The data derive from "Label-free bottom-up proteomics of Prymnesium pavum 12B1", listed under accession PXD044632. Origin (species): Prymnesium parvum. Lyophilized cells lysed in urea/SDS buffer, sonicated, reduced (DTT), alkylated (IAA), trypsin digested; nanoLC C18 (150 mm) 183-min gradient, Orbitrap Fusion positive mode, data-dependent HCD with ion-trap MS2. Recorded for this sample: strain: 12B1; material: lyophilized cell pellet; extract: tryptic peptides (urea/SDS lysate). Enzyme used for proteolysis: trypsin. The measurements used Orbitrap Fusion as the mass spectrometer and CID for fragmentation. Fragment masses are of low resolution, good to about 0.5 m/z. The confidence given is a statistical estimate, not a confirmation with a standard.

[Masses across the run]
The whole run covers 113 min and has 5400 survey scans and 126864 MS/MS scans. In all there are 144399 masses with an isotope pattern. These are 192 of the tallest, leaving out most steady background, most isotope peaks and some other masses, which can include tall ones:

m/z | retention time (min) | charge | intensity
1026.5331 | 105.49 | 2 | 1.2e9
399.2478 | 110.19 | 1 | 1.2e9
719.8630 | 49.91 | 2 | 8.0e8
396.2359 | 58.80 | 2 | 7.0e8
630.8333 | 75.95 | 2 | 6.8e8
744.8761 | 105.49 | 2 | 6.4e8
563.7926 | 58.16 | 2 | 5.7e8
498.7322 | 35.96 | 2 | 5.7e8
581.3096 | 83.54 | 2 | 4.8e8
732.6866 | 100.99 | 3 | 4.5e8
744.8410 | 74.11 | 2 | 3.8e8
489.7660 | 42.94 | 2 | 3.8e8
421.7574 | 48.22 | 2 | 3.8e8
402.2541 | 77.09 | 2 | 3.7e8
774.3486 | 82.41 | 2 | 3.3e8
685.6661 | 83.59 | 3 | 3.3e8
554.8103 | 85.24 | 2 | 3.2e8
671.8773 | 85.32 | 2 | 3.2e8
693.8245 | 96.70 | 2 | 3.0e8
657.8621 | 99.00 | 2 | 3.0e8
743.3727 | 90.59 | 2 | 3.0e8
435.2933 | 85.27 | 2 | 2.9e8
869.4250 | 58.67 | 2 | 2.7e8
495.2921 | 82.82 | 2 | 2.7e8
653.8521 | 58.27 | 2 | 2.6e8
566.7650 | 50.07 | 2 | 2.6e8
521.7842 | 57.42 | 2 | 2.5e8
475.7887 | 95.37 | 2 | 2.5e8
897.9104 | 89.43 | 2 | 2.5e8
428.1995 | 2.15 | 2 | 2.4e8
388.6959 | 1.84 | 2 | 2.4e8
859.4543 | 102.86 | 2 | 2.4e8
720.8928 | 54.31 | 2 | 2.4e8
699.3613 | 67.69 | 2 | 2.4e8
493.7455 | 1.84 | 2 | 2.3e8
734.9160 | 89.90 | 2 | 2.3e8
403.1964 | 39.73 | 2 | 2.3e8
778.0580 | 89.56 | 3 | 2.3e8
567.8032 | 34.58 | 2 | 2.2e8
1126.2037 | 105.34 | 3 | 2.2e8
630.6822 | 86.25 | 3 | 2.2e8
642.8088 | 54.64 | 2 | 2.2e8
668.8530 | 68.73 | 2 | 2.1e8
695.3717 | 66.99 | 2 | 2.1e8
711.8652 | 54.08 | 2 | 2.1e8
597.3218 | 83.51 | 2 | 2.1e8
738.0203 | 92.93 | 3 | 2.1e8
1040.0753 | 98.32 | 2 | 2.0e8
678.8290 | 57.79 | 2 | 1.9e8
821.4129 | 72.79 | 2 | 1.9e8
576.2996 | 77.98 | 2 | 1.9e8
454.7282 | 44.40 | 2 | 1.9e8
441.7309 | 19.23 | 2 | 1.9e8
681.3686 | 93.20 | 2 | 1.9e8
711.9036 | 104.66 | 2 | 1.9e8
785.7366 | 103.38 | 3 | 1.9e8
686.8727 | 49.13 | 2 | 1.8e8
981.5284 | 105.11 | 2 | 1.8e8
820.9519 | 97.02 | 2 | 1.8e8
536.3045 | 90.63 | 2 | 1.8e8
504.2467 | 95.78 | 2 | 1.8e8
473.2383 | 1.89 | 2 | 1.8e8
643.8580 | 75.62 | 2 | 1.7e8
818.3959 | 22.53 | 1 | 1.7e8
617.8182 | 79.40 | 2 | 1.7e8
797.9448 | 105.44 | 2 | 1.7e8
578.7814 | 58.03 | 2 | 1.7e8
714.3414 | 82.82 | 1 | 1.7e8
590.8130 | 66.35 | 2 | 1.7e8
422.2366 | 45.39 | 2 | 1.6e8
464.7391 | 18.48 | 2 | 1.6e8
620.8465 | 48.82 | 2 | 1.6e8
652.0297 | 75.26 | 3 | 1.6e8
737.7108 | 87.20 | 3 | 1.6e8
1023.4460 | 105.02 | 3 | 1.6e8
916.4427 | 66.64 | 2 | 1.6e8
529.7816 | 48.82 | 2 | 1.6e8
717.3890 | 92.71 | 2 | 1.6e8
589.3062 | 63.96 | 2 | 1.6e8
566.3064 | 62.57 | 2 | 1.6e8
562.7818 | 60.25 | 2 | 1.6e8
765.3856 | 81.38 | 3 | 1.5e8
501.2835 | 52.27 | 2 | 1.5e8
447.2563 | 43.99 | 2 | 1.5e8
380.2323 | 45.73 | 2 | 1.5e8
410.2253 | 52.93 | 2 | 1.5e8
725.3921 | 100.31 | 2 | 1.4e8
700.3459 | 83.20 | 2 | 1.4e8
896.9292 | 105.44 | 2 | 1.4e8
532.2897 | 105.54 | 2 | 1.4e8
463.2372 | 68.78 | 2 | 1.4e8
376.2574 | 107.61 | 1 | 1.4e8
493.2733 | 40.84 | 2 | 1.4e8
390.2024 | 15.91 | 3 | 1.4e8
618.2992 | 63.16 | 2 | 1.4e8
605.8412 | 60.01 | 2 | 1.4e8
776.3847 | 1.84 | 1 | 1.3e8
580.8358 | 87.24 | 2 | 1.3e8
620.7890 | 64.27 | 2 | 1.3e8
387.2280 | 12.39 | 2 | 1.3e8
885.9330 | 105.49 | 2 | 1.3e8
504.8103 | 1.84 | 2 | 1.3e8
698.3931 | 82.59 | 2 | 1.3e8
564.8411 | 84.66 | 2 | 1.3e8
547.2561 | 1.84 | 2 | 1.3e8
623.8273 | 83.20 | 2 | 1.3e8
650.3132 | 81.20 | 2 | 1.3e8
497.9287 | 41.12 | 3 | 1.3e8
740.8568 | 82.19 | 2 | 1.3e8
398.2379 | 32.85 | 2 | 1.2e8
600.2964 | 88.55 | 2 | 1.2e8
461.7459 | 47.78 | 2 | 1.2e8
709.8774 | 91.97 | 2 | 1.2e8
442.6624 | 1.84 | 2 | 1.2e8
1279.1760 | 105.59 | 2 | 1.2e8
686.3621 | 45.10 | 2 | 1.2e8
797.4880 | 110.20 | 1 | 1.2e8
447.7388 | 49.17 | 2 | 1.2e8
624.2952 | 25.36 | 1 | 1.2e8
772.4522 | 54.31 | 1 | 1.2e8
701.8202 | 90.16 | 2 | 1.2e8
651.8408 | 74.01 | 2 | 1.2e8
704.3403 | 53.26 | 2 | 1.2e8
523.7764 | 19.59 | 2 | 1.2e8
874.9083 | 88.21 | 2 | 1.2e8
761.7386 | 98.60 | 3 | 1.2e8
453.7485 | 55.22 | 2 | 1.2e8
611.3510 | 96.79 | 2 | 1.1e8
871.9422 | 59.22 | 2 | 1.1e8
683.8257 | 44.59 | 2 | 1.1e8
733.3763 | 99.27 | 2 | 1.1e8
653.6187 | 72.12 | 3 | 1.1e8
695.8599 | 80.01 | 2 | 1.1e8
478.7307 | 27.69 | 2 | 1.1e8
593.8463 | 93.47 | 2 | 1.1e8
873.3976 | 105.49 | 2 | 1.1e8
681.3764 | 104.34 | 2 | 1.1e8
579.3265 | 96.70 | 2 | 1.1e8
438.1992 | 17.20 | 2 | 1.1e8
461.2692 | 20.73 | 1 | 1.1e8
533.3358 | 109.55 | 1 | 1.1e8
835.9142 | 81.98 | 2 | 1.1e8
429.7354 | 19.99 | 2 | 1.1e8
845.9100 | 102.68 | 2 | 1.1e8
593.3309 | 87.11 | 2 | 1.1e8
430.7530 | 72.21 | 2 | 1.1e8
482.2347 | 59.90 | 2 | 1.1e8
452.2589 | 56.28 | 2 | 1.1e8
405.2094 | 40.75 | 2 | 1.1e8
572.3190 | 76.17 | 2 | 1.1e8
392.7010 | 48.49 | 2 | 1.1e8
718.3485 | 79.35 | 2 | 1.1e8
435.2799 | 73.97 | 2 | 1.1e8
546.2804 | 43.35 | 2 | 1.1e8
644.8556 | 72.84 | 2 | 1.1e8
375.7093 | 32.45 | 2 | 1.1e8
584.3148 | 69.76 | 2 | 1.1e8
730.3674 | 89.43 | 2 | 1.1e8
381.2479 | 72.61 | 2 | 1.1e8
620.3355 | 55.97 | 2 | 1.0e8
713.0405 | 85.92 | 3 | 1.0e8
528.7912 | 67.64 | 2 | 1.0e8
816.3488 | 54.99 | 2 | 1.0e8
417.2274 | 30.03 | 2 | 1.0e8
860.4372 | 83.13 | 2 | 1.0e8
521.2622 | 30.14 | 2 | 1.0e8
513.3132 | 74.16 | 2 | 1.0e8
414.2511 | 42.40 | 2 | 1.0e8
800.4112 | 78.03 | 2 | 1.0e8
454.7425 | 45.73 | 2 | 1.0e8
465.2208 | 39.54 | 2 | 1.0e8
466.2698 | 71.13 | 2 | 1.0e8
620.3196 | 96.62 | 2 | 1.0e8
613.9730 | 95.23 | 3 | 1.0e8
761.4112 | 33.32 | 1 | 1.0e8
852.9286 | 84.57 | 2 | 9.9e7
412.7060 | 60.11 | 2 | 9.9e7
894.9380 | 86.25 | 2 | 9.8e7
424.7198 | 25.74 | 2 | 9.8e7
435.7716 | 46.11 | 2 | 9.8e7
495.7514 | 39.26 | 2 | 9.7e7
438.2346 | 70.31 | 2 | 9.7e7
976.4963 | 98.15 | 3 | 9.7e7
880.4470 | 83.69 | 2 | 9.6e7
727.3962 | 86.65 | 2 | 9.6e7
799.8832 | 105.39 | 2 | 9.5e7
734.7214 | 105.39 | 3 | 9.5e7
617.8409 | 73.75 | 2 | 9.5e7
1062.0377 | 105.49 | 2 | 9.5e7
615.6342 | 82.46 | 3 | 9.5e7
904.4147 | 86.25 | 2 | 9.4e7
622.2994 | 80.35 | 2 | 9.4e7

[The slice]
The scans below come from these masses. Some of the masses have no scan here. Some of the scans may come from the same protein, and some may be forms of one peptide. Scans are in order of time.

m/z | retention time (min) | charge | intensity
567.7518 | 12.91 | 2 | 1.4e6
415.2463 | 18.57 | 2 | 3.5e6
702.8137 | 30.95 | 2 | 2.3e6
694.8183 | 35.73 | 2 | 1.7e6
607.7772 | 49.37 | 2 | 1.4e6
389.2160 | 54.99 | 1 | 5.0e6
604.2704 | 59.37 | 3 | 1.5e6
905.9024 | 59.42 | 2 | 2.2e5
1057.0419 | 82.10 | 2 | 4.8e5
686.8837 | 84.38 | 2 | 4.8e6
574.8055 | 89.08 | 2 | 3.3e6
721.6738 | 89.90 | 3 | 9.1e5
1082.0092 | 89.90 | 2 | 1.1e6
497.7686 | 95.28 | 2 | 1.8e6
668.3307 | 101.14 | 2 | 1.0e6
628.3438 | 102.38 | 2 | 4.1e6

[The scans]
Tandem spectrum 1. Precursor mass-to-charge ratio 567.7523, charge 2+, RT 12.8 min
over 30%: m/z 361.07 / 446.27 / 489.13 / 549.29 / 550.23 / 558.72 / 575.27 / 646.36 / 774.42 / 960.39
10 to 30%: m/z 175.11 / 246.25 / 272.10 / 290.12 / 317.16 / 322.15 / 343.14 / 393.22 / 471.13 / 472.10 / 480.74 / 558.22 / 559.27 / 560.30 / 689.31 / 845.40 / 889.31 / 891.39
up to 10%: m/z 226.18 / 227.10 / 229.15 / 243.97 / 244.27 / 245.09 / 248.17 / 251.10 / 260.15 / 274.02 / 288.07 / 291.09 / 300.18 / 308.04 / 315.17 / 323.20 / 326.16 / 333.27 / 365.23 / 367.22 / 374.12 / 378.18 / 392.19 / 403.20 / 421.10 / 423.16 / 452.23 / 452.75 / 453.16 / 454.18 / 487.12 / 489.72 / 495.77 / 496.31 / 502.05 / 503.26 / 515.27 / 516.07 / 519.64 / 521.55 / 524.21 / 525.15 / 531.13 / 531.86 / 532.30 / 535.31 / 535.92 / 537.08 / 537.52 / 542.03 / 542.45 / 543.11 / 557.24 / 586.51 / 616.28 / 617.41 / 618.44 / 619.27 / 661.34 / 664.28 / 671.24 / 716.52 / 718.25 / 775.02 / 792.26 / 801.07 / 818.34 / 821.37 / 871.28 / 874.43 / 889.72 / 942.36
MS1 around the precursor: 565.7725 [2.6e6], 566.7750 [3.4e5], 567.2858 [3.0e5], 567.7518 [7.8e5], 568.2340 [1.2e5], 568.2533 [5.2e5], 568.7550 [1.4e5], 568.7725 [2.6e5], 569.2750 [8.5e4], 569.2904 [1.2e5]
Ion assignments:
| m/z | ion |
|---|---|
| 246.25 | y2 |
| 317.16 | y3 |
| 446.27 | y4 |
| 575.27 | y5 |
| 646.36 | y6 |
| 774.42 | y7 |
| 845.40 | y8 |
| 960.39 | y9 |
| 480.74 | y9 2+ |
| 290.12 | b3 |
| 361.07 | b4 |
| 489.13 | b5 |
| 560.30 | b6 |
| 689.31 | b7 |
| 818.34 | b8 |
| 889.31 | b9 |
| 229.15 | y2-NH3 |
| 300.18 | y3-NH3 |
| 557.24 | y5-H2O |
| 558.22 | y5-NH3 |
| 272.10 | b3-H2O |
| 343.14 | b4-H2O |
| 471.13 | b5-H2O |
| 671.24 | b7-H2O |
| 871.28 | b9-H2O |
| 175.11 | b2 or y1 |
| 558.72 | precursor-H2O 2+ |
Assignment: SSDAQAEEAAR (confident, 99%)

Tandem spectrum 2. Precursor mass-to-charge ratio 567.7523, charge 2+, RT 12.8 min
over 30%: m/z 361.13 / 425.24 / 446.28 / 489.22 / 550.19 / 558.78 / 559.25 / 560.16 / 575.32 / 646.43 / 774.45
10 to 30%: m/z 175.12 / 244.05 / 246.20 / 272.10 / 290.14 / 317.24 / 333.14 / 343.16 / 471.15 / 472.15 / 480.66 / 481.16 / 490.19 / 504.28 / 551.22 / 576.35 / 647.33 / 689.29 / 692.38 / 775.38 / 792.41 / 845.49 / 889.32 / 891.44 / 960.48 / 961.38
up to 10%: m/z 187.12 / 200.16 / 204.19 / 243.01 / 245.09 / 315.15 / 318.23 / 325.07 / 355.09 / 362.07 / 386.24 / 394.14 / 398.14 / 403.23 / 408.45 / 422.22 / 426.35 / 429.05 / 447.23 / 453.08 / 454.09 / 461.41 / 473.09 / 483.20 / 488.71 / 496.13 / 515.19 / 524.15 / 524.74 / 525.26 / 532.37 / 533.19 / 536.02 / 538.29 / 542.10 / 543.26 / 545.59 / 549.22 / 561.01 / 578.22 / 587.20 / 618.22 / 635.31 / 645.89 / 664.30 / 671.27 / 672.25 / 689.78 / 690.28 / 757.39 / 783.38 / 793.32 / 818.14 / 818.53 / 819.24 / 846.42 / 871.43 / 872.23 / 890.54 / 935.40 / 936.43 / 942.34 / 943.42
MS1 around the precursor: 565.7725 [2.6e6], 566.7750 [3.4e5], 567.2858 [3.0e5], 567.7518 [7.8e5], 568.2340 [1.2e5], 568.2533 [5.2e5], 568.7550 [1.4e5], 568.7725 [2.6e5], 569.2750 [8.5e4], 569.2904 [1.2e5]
The same precursor as scan 1 and at about the same time. The peaks in common include scan 1's b9, y2, y3, y4, y5, y6, y7 and y8.
Ion assignments:
| m/z | ion |
|---|---|
| 246.20 | y2 |
| 317.24 | y3 |
| 446.28 | y4 |
| 575.32 | y5 |
| 646.43 | y6 |
| 774.45 | y7 |
| 845.49 | y8 |
| 290.14 | b3 |
| 361.13 | b4 |
| 489.22 | b5 |
| 689.29 | b7 |
| 889.32 | b9 |
| 757.39 | y7-NH3 |
| 272.10 | b3-H2O |
| 343.16 | b4-H2O |
| 471.15 | b5-H2O |
| 671.27 | b7-H2O |
| 871.43 | b9-H2O |
| 333.14 | a4 |
| 175.12 | b2 or y1 |
| 960.48 | y9 or b10 |
| 558.78 | precursor-H2O 2+ |
| 362.07 | b4 isotope |
| 447.23 | y4 isotope |
| 490.19 | b5 isotope |
| 576.35 | y5 isotope |
| 647.33 | y6 isotope |
| 775.38 | y7 isotope |
| 846.42 | y8 isotope |
| 872.23 | b9-H2O isotope |
Assignment: SSDAQAEEAAR (confident, 99%)

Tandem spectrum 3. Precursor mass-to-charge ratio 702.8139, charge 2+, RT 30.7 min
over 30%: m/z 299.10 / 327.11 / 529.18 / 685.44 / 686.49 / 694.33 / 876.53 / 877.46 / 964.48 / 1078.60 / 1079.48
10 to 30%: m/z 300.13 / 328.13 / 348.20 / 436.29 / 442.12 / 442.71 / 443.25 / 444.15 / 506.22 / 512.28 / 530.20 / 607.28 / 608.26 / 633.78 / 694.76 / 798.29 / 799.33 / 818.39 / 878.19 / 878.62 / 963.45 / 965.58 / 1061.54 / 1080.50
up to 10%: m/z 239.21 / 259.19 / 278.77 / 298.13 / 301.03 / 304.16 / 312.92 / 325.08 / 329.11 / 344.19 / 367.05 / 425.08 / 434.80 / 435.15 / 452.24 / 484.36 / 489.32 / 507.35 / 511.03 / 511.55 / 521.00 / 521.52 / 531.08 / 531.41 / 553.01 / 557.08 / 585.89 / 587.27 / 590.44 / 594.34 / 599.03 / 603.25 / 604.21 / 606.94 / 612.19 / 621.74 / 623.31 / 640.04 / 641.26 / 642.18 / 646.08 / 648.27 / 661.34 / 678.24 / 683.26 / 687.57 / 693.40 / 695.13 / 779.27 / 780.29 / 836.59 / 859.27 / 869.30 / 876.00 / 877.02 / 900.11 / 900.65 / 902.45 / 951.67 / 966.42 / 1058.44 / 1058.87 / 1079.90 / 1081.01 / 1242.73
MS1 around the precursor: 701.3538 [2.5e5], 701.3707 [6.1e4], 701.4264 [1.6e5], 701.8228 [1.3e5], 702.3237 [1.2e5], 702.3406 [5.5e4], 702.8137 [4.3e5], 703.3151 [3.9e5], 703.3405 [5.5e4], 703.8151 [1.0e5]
Ion assignments:
| m/z | ion |
|---|---|
| 348.20 | y3 |
| 435.15 | y4 |
| 506.22 | y5 |
| 607.28 | y6 |
| 304.16 | y6 2+ |
| 678.24 | y7 |
| 779.27 | y8 |
| 876.53 | y9 |
| 963.45 | y10 |
| 1078.60 | y11 |
| 327.11 | b2 |
| 442.12 | b3 |
| 529.18 | b4 |
| 798.29 | b7 |
| 661.34 | y7-NH3 |
| 1061.54 | y11-NH3 |
| 780.29 | b7-H2O |
| 299.10 | a2 |
| 694.76 | precursor-NH3 2+ |
| 507.35 | y5 isotope |
Assignment: YYDSPTATASNSK (confident, 99%)

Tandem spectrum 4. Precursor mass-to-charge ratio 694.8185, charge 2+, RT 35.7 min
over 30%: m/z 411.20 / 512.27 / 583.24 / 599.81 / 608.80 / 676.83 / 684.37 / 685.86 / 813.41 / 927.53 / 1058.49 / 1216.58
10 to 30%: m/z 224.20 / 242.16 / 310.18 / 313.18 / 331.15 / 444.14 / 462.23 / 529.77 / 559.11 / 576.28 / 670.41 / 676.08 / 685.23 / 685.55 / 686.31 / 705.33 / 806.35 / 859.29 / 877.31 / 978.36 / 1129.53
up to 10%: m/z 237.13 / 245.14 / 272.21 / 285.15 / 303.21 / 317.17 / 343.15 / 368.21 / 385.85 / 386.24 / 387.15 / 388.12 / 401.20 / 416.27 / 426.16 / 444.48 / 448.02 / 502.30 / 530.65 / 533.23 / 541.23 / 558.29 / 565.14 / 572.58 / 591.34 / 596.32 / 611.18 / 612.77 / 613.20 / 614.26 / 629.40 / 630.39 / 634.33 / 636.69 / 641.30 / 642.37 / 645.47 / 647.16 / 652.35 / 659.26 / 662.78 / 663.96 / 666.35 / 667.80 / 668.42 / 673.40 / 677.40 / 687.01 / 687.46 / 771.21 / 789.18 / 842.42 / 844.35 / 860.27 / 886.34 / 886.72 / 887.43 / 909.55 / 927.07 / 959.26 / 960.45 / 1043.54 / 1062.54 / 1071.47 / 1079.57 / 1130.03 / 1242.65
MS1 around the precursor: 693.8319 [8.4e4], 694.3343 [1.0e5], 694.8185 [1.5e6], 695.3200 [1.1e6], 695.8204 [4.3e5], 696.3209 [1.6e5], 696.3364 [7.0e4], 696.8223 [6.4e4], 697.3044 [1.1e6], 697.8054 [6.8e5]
Ion assignments:
| m/z | ion |
|---|---|
| 310.18 | y2 |
| 411.20 | y3 |
| 512.27 | y4 |
| 583.24 | y5 |
| 684.37 | y6 |
| 813.41 | y7 |
| 927.53 | y8 |
| 1058.49 | y9 |
| 529.77 | y9 2+ |
| 1129.53 | y10 |
| 1216.58 | y11 |
| 608.80 | y11 2+ |
| 659.26 | y12 2+ |
| 331.15 | b4 |
| 462.23 | b5 |
| 576.28 | b6 |
| 705.33 | b7 |
| 806.35 | b8 |
| 877.31 | b9 |
| 978.36 | b10 |
| 1079.57 | b11 |
| 1242.65 | b12 |
| 666.35 | y6-H2O |
| 599.81 | y11-H2O 2+ |
| 242.16 | b3-H2O |
| 313.18 | b4-H2O |
| 444.14 | b5-H2O |
| 558.29 | b6-H2O |
| 859.29 | b9-H2O |
| 960.45 | b10-H2O |
| 1062.54 | b11-NH3 |
| 303.21 | a4 |
| 685.86 | precursor-H2O 2+ |
| 685.23 | y6 isotope |
Assignment: ATSAMNETATTYK (confident, 99%)

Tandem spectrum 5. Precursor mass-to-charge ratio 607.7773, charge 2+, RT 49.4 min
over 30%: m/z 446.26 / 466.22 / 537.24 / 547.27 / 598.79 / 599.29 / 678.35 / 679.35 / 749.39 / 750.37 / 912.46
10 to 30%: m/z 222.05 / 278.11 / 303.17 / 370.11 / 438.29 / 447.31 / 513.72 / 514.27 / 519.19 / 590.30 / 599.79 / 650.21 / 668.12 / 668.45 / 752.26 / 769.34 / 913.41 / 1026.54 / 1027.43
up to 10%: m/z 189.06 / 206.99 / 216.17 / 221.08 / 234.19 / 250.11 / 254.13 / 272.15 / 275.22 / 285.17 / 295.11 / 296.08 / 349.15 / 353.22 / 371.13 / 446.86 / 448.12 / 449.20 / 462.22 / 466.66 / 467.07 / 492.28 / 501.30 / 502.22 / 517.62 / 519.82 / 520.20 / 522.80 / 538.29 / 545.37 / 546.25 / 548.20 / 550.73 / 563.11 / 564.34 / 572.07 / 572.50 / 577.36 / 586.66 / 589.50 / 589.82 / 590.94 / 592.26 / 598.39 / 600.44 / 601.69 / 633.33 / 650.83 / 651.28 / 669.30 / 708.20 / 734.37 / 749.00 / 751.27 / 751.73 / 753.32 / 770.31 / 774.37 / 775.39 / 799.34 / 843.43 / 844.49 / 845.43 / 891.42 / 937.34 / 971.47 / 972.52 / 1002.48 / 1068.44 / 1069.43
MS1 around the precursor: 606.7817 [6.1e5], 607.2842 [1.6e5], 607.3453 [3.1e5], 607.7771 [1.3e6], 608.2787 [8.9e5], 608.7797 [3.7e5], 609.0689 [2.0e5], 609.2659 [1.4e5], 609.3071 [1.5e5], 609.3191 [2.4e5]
Ion assignments:
| m/z | ion |
|---|---|
| 278.11 | y2 |
| 349.15 | y3 |
| 446.26 | y4 |
| 547.27 | y5 |
| 678.35 | y6 |
| 749.39 | y7 |
| 912.46 | y8 |
| 1026.54 | y9 |
| 513.72 | y9 2+ |
| 189.06 | b2 |
| 303.17 | b3 |
| 466.22 | b4 |
| 537.24 | b5 |
| 769.34 | b7 |
| 937.34 | b9 |
| 1068.44 | b10 |
| 285.17 | b3-H2O |
| 449.20 | b4-NH3 |
| 519.19 | b5-H2O |
| 650.21 | b6-H2O |
| 752.26 | b7-NH3 |
| 275.22 | a3 |
| 438.29 | a4 |
| 598.79 | precursor-H2O 2+ |
| 538.29 | b5 isotope |
| 548.20 | y5 isotope |
| 679.35 | y6 isotope |
| 750.37 | y7 isotope |
| 753.32 | b7-NH3 isotope |
| 770.31 | b7 isotope |
| 913.41 | y8 isotope |
| 1027.43 | y9 isotope |
| 1069.43 | b10 isotope |
Assignment: STNYAMTPAMK (confident, 99%)

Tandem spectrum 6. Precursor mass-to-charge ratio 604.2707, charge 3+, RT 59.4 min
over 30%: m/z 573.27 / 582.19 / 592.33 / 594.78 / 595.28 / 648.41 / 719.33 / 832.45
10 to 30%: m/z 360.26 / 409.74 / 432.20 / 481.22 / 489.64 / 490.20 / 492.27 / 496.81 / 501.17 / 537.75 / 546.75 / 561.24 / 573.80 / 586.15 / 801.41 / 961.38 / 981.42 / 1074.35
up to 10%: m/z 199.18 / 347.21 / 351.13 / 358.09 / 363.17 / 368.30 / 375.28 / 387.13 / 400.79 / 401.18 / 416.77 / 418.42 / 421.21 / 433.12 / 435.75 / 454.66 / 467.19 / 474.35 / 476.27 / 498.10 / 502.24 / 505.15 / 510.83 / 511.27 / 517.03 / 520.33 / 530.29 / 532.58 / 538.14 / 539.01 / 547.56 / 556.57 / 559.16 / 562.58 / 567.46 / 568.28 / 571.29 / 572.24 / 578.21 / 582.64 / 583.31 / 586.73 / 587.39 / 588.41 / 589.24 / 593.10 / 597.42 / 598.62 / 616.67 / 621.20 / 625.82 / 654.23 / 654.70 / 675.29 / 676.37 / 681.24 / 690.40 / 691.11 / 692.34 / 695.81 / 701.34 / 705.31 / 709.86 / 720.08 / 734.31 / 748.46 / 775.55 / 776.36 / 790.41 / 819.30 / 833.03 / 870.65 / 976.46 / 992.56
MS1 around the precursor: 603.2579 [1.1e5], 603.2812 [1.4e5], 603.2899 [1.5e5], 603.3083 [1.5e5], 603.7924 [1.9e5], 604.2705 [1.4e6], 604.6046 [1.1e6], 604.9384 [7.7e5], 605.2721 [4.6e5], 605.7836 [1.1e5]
Ion assignments:
| m/z | ion |
|---|---|
| 375.28 | y3 |
| 432.20 | y4 |
| 561.24 | y5 |
| 648.41 | y6 |
| 719.33 | y7 |
| 360.26 | y7 2+ |
| 832.45 | y8 |
| 416.77 | y8 2+ |
| 496.81 | y9 2+ |
| 695.81 | y12 2+ |
| 421.21 | b3 |
| 819.30 | b6 |
| 490.20 | b7 2+ |
| 546.75 | b8 2+ |
| 582.19 | b9 2+ |
| 833.03 | b14 2+ |
| 701.34 | y7-H2O |
| 654.23 | b5-H2O |
| 801.41 | b6-H2O |
| 961.38 | b7-H2O |
| 481.22 | b7-H2O 2+ |
| 537.75 | b8-H2O 2+ |
| 573.27 | b9-H2O 2+ |
| 433.12 | y4 isotope |
Assignment: EYQHNFC(+57.02)LASEGVEK (confident, 99%)

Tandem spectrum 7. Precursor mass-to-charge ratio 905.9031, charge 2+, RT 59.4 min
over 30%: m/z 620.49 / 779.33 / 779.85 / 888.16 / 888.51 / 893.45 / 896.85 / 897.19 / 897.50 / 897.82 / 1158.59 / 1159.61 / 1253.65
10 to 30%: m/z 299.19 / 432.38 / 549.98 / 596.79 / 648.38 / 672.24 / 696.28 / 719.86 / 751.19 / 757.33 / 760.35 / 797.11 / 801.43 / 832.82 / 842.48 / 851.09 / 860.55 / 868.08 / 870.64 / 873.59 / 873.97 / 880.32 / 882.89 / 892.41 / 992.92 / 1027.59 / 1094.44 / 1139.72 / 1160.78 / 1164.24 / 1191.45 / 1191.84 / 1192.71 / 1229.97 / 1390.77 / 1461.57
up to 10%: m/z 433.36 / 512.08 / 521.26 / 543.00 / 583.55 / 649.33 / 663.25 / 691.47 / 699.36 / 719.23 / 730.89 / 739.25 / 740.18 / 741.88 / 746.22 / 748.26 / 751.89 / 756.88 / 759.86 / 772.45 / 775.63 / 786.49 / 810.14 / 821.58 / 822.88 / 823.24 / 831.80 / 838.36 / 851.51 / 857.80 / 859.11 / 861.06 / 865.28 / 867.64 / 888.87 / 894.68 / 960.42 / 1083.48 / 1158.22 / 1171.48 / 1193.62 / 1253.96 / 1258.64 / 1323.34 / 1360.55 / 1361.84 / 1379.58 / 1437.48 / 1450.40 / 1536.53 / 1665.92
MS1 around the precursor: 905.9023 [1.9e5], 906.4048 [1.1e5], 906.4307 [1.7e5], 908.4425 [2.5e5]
Ion assignments:
| m/z | ion |
|---|---|
| 432.38 | y4 |
| 648.38 | y6 |
| 1139.72 | y10 |
| 1253.65 | y11 |
| 1390.77 | y12 |
| 672.24 | b5 |
| 1379.58 | b11 |
| 801.43 | b6-H2O |
| 896.85 | precursor-H2O 2+ |
| 649.33 | y6 isotope |
Assignment: EYQHNFC(+57.02)LASEGVEK (confident, 99%)

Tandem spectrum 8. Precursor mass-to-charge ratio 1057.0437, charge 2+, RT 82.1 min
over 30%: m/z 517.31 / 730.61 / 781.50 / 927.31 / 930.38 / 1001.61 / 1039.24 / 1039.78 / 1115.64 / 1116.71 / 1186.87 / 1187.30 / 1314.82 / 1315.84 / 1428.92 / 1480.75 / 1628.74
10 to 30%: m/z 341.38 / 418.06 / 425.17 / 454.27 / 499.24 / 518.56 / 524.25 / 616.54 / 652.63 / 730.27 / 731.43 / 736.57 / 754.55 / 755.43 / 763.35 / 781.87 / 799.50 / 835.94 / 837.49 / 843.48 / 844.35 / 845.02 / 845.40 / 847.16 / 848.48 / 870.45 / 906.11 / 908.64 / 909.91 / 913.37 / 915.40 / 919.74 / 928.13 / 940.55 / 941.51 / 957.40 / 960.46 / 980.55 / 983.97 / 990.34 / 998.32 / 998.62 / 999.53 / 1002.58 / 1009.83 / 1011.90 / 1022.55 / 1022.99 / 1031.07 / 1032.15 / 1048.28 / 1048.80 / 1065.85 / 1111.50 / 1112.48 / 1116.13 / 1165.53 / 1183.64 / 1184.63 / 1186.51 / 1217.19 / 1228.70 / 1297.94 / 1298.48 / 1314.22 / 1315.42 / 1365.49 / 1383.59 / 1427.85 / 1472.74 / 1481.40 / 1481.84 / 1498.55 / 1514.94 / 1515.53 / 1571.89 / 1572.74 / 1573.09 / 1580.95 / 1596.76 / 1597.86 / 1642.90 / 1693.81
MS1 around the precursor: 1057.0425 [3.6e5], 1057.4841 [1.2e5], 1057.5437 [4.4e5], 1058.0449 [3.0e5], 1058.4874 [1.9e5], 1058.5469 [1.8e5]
Ion assignments:
| m/z | ion |
|---|---|
| 517.31 | y4 |
| 616.54 | y5 |
| 730.61 | y6 |
| 843.48 | y7 |
| 930.38 | y8 |
| 1001.61 | y9 |
| 1115.64 | y10 |
| 1186.87 | y11 |
| 1314.82 | y12 |
| 1427.85 | y13 |
| 1514.94 | y14 |
| 1571.89 | y15 |
| 1642.90 | y16 |
| 799.50 | b10 |
| 927.31 | b11 |
| 998.62 | b12 |
| 1112.48 | b13 |
| 1183.64 | b14 |
| 1383.59 | b16 |
| 1596.76 | b18 |
| 524.25 | b7-H2O |
| 781.50 | b10-H2O |
| 980.55 | b12-H2O |
| 1165.53 | b14-H2O |
| 1480.75 | b17-NH3 |
| 1048.28 | precursor-H2O 2+ |
| 731.43 | y6 isotope |
| 844.35 | y7 isotope |
| 928.13 | b11 isotope |
| 1002.58 | y9 isotope |
| 1184.63 | b14 isotope |
| 1572.74 | y15 isotope |
| 1597.86 | b18 isotope |
Assignment: VGADAGAGSIQANASLNVEQLK (confident, 99%)

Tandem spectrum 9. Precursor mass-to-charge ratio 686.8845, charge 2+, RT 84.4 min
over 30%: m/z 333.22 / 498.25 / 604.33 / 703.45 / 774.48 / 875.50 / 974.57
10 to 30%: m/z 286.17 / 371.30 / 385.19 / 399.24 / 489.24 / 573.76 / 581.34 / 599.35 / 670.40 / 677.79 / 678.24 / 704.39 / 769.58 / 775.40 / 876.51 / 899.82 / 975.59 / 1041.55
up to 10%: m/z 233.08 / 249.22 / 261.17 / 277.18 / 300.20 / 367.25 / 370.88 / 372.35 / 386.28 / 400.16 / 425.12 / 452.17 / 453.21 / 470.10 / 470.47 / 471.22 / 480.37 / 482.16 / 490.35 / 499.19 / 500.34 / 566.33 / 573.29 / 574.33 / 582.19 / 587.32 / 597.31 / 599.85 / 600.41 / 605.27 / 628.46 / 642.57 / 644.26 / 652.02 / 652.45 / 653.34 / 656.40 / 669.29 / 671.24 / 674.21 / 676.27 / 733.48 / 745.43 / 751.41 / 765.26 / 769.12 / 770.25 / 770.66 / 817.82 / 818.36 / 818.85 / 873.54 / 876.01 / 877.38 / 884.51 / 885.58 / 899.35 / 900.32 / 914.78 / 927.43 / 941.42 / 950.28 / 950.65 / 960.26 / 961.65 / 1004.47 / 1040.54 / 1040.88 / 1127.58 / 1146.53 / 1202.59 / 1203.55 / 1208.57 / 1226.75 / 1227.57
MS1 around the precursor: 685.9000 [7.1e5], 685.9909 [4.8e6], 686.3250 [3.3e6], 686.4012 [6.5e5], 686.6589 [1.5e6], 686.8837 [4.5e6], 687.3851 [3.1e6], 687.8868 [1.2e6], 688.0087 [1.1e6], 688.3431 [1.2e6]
Ion assignments:
| m/z | ion |
|---|---|
| 333.22 | y3 |
| 489.24 | y5 |
| 604.33 | y6 |
| 703.45 | y7 |
| 774.48 | y8 |
| 875.50 | y9 |
| 974.57 | y10 |
| 1202.59 | y12 |
| 286.17 | b3 |
| 399.24 | b4 |
| 498.25 | b5 |
| 599.35 | b6 |
| 670.40 | b7 |
| 769.58 | b8 |
| 884.51 | b9 |
| 941.42 | b10 |
| 1040.54 | b11 |
| 1127.58 | b12 |
| 1226.75 | b13 |
| 587.32 | y6-NH3 |
| 480.37 | b5-H2O |
| 581.34 | b6-H2O |
| 652.45 | b7-H2O |
| 751.41 | b8-H2O |
| 1208.57 | b13-H2O |
| 371.30 | a4 |
| 678.24 | precursor-H2O 2+ |
| 400.16 | b4 isotope |
| 490.35 | y5 isotope |
| 499.19 | b5 isotope |
| 582.19 | b6-H2O isotope |
| 605.27 | y6 isotope |
| 671.24 | b7 isotope |
| 704.39 | y7 isotope |
| 775.40 | y8 isotope |
| 885.58 | b9 isotope |
| 975.59 | y10 isotope |
Assignment: IGDIVTAVDGVSVK (confident, 99%)

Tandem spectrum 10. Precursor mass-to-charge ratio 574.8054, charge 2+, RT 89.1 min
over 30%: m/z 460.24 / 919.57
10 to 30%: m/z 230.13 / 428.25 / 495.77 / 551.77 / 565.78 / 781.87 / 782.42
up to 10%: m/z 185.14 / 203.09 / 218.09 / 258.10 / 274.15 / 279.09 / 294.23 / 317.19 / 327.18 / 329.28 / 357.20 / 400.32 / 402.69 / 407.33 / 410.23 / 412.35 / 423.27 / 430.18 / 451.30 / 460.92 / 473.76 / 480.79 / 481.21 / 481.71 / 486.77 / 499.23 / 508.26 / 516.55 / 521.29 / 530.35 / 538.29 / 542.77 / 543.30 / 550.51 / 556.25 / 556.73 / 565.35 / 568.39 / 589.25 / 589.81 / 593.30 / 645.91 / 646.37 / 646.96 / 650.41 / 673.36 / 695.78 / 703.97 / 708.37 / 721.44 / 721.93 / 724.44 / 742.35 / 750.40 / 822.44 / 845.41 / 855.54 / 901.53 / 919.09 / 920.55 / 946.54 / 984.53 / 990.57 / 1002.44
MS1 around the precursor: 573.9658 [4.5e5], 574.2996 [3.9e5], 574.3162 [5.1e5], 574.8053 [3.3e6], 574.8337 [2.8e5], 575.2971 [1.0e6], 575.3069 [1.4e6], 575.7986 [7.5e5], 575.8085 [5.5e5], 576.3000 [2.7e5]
Ion assignments:
| m/z | ion |
|---|---|
| 294.23 | y2 |
| 407.33 | y3 |
| 650.41 | y5 |
| 721.44 | y6 |
| 822.44 | y7 |
| 919.57 | y8 |
| 460.24 | y8 2+ |
| 990.57 | y9 |
| 495.77 | y9 2+ |
| 230.13 | b3 |
| 428.25 | b5 |
| 499.23 | b6 |
| 556.25 | b7 |
| 742.35 | b8 |
| 855.54 | b9 |
| 1002.44 | b10 |
| 451.30 | y8-H2O 2+ |
| 486.77 | y9-H2O 2+ |
| 410.23 | b5-H2O |
| 724.44 | b8-H2O |
| 565.78 | precursor-H2O 2+ |
| 920.55 | y8 isotope |
Assignment: TGAPTAGWLFK (confident, 99%)

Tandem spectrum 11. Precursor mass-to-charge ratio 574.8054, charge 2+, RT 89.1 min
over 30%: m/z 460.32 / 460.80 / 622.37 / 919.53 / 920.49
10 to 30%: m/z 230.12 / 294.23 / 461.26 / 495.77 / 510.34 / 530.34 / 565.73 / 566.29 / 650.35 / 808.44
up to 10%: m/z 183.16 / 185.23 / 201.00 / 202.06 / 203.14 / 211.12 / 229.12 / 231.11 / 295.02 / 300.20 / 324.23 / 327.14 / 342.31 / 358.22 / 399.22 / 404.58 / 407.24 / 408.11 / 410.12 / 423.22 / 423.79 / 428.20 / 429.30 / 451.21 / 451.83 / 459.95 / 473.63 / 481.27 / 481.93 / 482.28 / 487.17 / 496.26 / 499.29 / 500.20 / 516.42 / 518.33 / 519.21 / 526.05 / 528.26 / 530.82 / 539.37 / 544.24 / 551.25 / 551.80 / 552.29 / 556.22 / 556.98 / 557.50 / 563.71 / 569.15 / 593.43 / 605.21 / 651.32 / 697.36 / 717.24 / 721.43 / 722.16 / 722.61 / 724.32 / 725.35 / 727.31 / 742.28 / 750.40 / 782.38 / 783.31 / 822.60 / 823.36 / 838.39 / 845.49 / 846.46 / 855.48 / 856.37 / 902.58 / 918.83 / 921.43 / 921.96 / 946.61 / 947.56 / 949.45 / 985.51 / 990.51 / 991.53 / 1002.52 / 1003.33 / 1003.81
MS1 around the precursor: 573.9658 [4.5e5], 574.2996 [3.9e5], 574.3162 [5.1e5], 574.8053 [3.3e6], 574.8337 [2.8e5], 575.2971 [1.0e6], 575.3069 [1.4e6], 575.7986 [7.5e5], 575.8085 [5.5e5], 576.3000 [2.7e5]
Same precursor as scan 10 and at about the same time. Shared peaks include scan 10's y3, y5, y6, y7, y8, y8 2+, y9 and y9 2+.
Ion assignments:
| m/z | ion |
|---|---|
| 294.23 | y2 |
| 407.24 | y3 |
| 593.43 | y4 |
| 650.35 | y5 |
| 721.43 | y6 |
| 822.60 | y7 |
| 919.53 | y8 |
| 460.32 | y8 2+ |
| 990.51 | y9 |
| 495.77 | y9 2+ |
| 230.12 | b3 |
| 428.20 | b5 |
| 499.29 | b6 |
| 742.28 | b8 |
| 855.48 | b9 |
| 1002.52 | b10 |
| 481.27 | b6-H2O |
| 565.73 | precursor-H2O 2+ |
| 408.11 | y3 isotope |
| 651.32 | y5 isotope |
| 856.37 | b9 isotope |
| 920.49 | y8 isotope |
| 991.53 | y9 isotope |
| 1003.33 | b10 isotope |
Assignment: TGAPTAGWLFK (confident, 99%)

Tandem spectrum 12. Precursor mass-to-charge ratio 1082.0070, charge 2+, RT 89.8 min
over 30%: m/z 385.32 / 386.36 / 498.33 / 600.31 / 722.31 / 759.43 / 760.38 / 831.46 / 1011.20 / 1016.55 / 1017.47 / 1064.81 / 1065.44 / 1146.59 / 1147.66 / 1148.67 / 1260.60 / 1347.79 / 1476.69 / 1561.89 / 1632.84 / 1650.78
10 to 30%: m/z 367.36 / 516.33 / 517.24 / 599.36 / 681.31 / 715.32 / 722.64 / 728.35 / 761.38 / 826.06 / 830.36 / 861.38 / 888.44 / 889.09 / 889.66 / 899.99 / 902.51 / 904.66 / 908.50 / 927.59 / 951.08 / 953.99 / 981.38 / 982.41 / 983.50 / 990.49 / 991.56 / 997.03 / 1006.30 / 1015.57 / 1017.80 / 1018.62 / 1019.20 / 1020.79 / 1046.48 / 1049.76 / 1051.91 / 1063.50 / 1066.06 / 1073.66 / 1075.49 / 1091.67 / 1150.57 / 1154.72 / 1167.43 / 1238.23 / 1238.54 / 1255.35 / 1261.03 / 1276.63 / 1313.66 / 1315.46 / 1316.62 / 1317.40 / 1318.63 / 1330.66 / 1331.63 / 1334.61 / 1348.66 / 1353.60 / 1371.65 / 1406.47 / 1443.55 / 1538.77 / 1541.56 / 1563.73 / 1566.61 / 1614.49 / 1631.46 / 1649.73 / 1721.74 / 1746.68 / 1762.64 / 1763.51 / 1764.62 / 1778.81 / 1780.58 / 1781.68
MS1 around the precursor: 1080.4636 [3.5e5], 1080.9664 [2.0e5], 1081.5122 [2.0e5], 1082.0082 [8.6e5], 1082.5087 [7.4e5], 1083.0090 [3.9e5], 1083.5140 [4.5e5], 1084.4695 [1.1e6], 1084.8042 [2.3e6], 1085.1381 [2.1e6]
Ion assignments:
| m/z | ion |
|---|---|
| 385.32 | y3 |
| 498.33 | y4 |
| 599.36 | y5 |
| 759.43 | y6 |
| 830.36 | y7 |
| 1015.57 | y9 |
| 1146.59 | y10 |
| 1561.89 | y14 |
| 889.09 | y16 2+ |
| 1778.81 | b16 |
| 367.36 | y3-H2O |
| 386.36 | y3 isotope |
| 760.38 | y6 isotope |
Assignment: EQEQSSQSLMNAAC(+57.02)TLPLR (confident, 99%)

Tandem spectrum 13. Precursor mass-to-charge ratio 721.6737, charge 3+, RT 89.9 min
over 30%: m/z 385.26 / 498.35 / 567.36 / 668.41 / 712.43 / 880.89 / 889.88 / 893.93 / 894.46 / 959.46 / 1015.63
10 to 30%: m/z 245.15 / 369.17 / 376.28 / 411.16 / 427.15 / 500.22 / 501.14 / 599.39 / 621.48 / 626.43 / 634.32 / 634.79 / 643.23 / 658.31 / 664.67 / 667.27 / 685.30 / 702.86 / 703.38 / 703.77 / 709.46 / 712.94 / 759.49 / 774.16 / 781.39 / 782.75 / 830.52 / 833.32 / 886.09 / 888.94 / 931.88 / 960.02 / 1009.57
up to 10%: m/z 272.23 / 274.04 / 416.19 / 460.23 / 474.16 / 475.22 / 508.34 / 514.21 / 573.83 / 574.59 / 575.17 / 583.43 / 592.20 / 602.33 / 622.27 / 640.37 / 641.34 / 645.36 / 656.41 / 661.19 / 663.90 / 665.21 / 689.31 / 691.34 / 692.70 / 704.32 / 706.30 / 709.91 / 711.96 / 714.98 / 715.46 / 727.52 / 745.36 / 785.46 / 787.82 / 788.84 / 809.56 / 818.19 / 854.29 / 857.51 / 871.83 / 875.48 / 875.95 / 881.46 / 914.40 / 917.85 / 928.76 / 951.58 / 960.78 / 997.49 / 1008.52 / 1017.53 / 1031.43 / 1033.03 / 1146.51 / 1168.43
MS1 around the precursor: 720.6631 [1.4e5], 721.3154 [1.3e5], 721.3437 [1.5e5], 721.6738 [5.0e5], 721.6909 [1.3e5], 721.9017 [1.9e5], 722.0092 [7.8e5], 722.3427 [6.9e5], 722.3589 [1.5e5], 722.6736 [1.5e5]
Same neutral mass as scan 12, in a different charge state and at about the same time. Shared peaks include that scan's y3, y4, y5, y6, y7, y9 and y16 2+.
Ion assignments:
| m/z | ion |
|---|---|
| 385.26 | y3 |
| 498.35 | y4 |
| 599.39 | y5 |
| 759.49 | y6 |
| 830.52 | y7 |
| 1015.63 | y9 |
| 508.34 | y9 2+ |
| 573.83 | y10 2+ |
| 781.39 | y14 2+ |
| 888.94 | y16 2+ |
| 602.33 | b5 |
| 689.31 | b6 |
| 667.27 | b12 2+ |
| 702.86 | b13 2+ |
| 833.32 | b15 2+ |
| 889.88 | b16 2+ |
| 369.17 | b3-H2O |
| 658.31 | b12-H2O 2+ |
| 880.89 | b16-H2O 2+ |
| 1017.53 | b9 or y18 2+ |
Assignment: EQEQSSQSLMNAAC(+57.02)TLPLR (confident, 99%)

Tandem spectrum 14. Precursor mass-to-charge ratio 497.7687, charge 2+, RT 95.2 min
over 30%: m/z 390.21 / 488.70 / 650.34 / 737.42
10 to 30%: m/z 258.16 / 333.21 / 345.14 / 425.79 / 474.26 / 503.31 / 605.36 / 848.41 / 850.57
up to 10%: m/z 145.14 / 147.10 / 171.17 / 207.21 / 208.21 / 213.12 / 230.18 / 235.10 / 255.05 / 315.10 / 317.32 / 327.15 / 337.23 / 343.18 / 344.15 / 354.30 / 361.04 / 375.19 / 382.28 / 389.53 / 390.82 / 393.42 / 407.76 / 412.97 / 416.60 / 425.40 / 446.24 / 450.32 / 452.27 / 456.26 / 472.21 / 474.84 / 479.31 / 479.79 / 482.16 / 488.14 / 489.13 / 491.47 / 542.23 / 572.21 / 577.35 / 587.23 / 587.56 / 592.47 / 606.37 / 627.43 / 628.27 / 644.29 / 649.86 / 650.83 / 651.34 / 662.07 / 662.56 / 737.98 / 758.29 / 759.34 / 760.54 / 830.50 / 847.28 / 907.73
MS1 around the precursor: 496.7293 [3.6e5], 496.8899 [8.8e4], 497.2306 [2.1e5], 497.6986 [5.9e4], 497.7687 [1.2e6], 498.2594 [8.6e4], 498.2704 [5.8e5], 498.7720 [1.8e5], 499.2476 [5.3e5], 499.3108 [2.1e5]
Ion assignments:
| m/z | ion |
|---|---|
| 147.10 | y1 |
| 333.21 | y2 |
| 390.21 | y3 |
| 503.31 | y4 |
| 650.34 | y5 |
| 737.42 | y6 |
| 850.57 | y7 |
| 425.79 | y7 2+ |
| 258.16 | b3 |
| 345.14 | b4 |
| 605.36 | b6 |
| 848.41 | b8 |
| 327.15 | b4-H2O |
| 474.26 | b5-H2O |
| 587.23 | b6-H2O |
| 644.29 | b7-H2O |
| 830.50 | b8-H2O |
| 577.35 | a6 |
| 488.70 | precursor-H2O 2+ |
| 606.37 | b6 isotope |
Assignment: SGLSFIGWK (confident, 99%)

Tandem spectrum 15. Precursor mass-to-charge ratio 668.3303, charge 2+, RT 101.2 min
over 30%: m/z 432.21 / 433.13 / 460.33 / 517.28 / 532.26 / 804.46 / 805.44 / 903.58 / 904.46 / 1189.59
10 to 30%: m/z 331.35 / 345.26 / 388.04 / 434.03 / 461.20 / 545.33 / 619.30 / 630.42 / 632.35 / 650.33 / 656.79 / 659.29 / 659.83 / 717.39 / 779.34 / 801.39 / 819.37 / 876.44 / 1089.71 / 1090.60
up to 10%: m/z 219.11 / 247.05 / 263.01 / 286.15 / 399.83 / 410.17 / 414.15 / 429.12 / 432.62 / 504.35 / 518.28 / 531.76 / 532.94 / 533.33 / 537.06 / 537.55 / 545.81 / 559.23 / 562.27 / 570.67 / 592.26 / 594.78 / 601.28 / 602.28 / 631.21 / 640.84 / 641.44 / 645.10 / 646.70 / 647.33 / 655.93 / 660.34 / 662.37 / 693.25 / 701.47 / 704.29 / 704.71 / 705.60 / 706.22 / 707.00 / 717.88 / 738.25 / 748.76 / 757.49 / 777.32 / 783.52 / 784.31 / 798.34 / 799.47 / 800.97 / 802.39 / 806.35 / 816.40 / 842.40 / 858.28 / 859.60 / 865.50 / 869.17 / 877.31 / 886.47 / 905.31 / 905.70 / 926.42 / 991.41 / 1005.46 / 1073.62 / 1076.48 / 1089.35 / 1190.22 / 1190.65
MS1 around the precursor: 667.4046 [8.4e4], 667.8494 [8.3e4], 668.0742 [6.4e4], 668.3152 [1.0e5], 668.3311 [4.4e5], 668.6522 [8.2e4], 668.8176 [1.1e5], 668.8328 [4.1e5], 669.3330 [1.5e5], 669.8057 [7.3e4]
Ion assignments:
| m/z | ion |
|---|---|
| 331.35 | y3 |
| 460.33 | y4 |
| 517.28 | y5 |
| 630.42 | y6 |
| 717.39 | y7 |
| 804.46 | y8 |
| 903.58 | y9 |
| 1089.71 | y10 |
| 545.33 | y10 2+ |
| 247.05 | b2 |
| 433.13 | b3 |
| 532.26 | b4 |
| 619.30 | b5 |
| 706.22 | b6 |
| 819.37 | b7 |
| 876.44 | b8 |
| 1005.46 | b9 |
| 1076.48 | b10 |
| 1189.59 | b11 |
| 886.47 | y9-NH3 |
| 601.28 | b5-H2O |
| 801.39 | b7-H2O |
| 219.11 | a2 |
| 504.35 | a4 |
| 659.29 | precursor-H2O 2+ |
| 434.03 | b3 isotope |
| 461.20 | y4 isotope |
| 518.28 | y5 isotope |
| 802.39 | b7-H2O isotope |
| 805.44 | y8 isotope |
| 877.31 | b8 isotope |
| 904.46 | y9 isotope |
| 1090.60 | y10 isotope |
Assignment: DMWVSSIGEAIK (confident, 99%)

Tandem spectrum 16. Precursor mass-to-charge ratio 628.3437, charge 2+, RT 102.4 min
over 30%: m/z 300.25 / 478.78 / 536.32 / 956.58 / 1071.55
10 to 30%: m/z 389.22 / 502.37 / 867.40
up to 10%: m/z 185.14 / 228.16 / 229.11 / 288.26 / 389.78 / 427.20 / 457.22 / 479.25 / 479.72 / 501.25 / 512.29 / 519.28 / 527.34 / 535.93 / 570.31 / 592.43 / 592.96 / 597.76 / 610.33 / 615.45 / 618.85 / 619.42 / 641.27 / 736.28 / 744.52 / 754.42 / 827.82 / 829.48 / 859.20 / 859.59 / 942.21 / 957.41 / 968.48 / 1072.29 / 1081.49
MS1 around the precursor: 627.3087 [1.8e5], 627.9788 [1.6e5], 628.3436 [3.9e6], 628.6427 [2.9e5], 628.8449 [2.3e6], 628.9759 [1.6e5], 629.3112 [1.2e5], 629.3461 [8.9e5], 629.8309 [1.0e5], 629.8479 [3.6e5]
Ion assignments:
| m/z | ion |
|---|---|
| 288.26 | y2 |
| 389.22 | y3 |
| 502.37 | y4 |
| 615.45 | y5 |
| 744.52 | y6 |
| 859.59 | y7 |
| 956.58 | y8 |
| 478.78 | y8 2+ |
| 1071.55 | y9 |
| 536.32 | y9 2+ |
| 592.96 | y10 2+ |
| 185.14 | b2 |
| 300.25 | b3 |
| 512.29 | b5 |
| 641.27 | b6 |
| 754.42 | b7 |
| 867.40 | b8 |
| 968.48 | b9 |
| 1081.49 | b10 |
| 619.42 | precursor-H2O 2+ |
| 957.41 | y8 isotope |
Assignment: ALDPDELLTLR (confident, 99%)

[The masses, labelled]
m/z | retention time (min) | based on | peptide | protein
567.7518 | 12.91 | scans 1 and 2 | SSDAQAEEAAR | Uncharacterized protein (A0AB34JER7)
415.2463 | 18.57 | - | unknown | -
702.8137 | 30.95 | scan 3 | YYDSPTATASNSK | Uncharacterized protein (A0AB34JER7)
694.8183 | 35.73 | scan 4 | ATSAMNETATTYK | Uncharacterized protein (A0AB34JER7)
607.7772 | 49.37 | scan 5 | STNYAMTPAMK | Uncharacterized protein (A0AB34JER7)
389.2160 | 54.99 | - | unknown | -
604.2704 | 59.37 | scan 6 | EYQHNFC(+57.02)LASEGVEK | Uncharacterized protein (A0AB34JER7)
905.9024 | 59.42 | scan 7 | EYQHNFC(+57.02)LASEGVEK | Uncharacterized protein (A0AB34JER7)
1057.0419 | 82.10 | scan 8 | VGADAGAGSIQANASLNVEQLK | Uncharacterized protein (A0AB34JER7)
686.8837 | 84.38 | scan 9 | IGDIVTAVDGVSVK | Uncharacterized protein (A0AB34JER7)
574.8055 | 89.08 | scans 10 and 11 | TGAPTAGWLFK | Uncharacterized protein (A0AB34JER7)
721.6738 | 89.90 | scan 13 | EQEQSSQSLMNAAC(+57.02)TLPLR | Uncharacterized protein (A0AB34JER7)
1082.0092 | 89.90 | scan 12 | EQEQSSQSLMNAAC(+57.02)TLPLR | Uncharacterized protein (A0AB34JER7)
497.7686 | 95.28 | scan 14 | SGLSFIGWK | Uncharacterized protein (A0AB34JER7)
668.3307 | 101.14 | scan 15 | DMWVSSIGEAIK | Uncharacterized protein (A0AB34JER7)
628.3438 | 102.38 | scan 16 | ALDPDELLTLR | Uncharacterized protein (A0AB34JER7)

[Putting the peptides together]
- Scans 1, 2, 3, 4, 5, 6, 7, 8, 9, 10, 11, 12, 13, 14, 15 and 16: 12 peptides of Uncharacterized protein (AB1Y20_023197, A0AB34JER7). These scans cover residues 934-944, 1028-1041, 1045-1057, 1128-1157, 1206-1216, 1222-1230, 1249-1261, 1283-1297, 1316-1327 and 1352-1384 of its 1416 residues.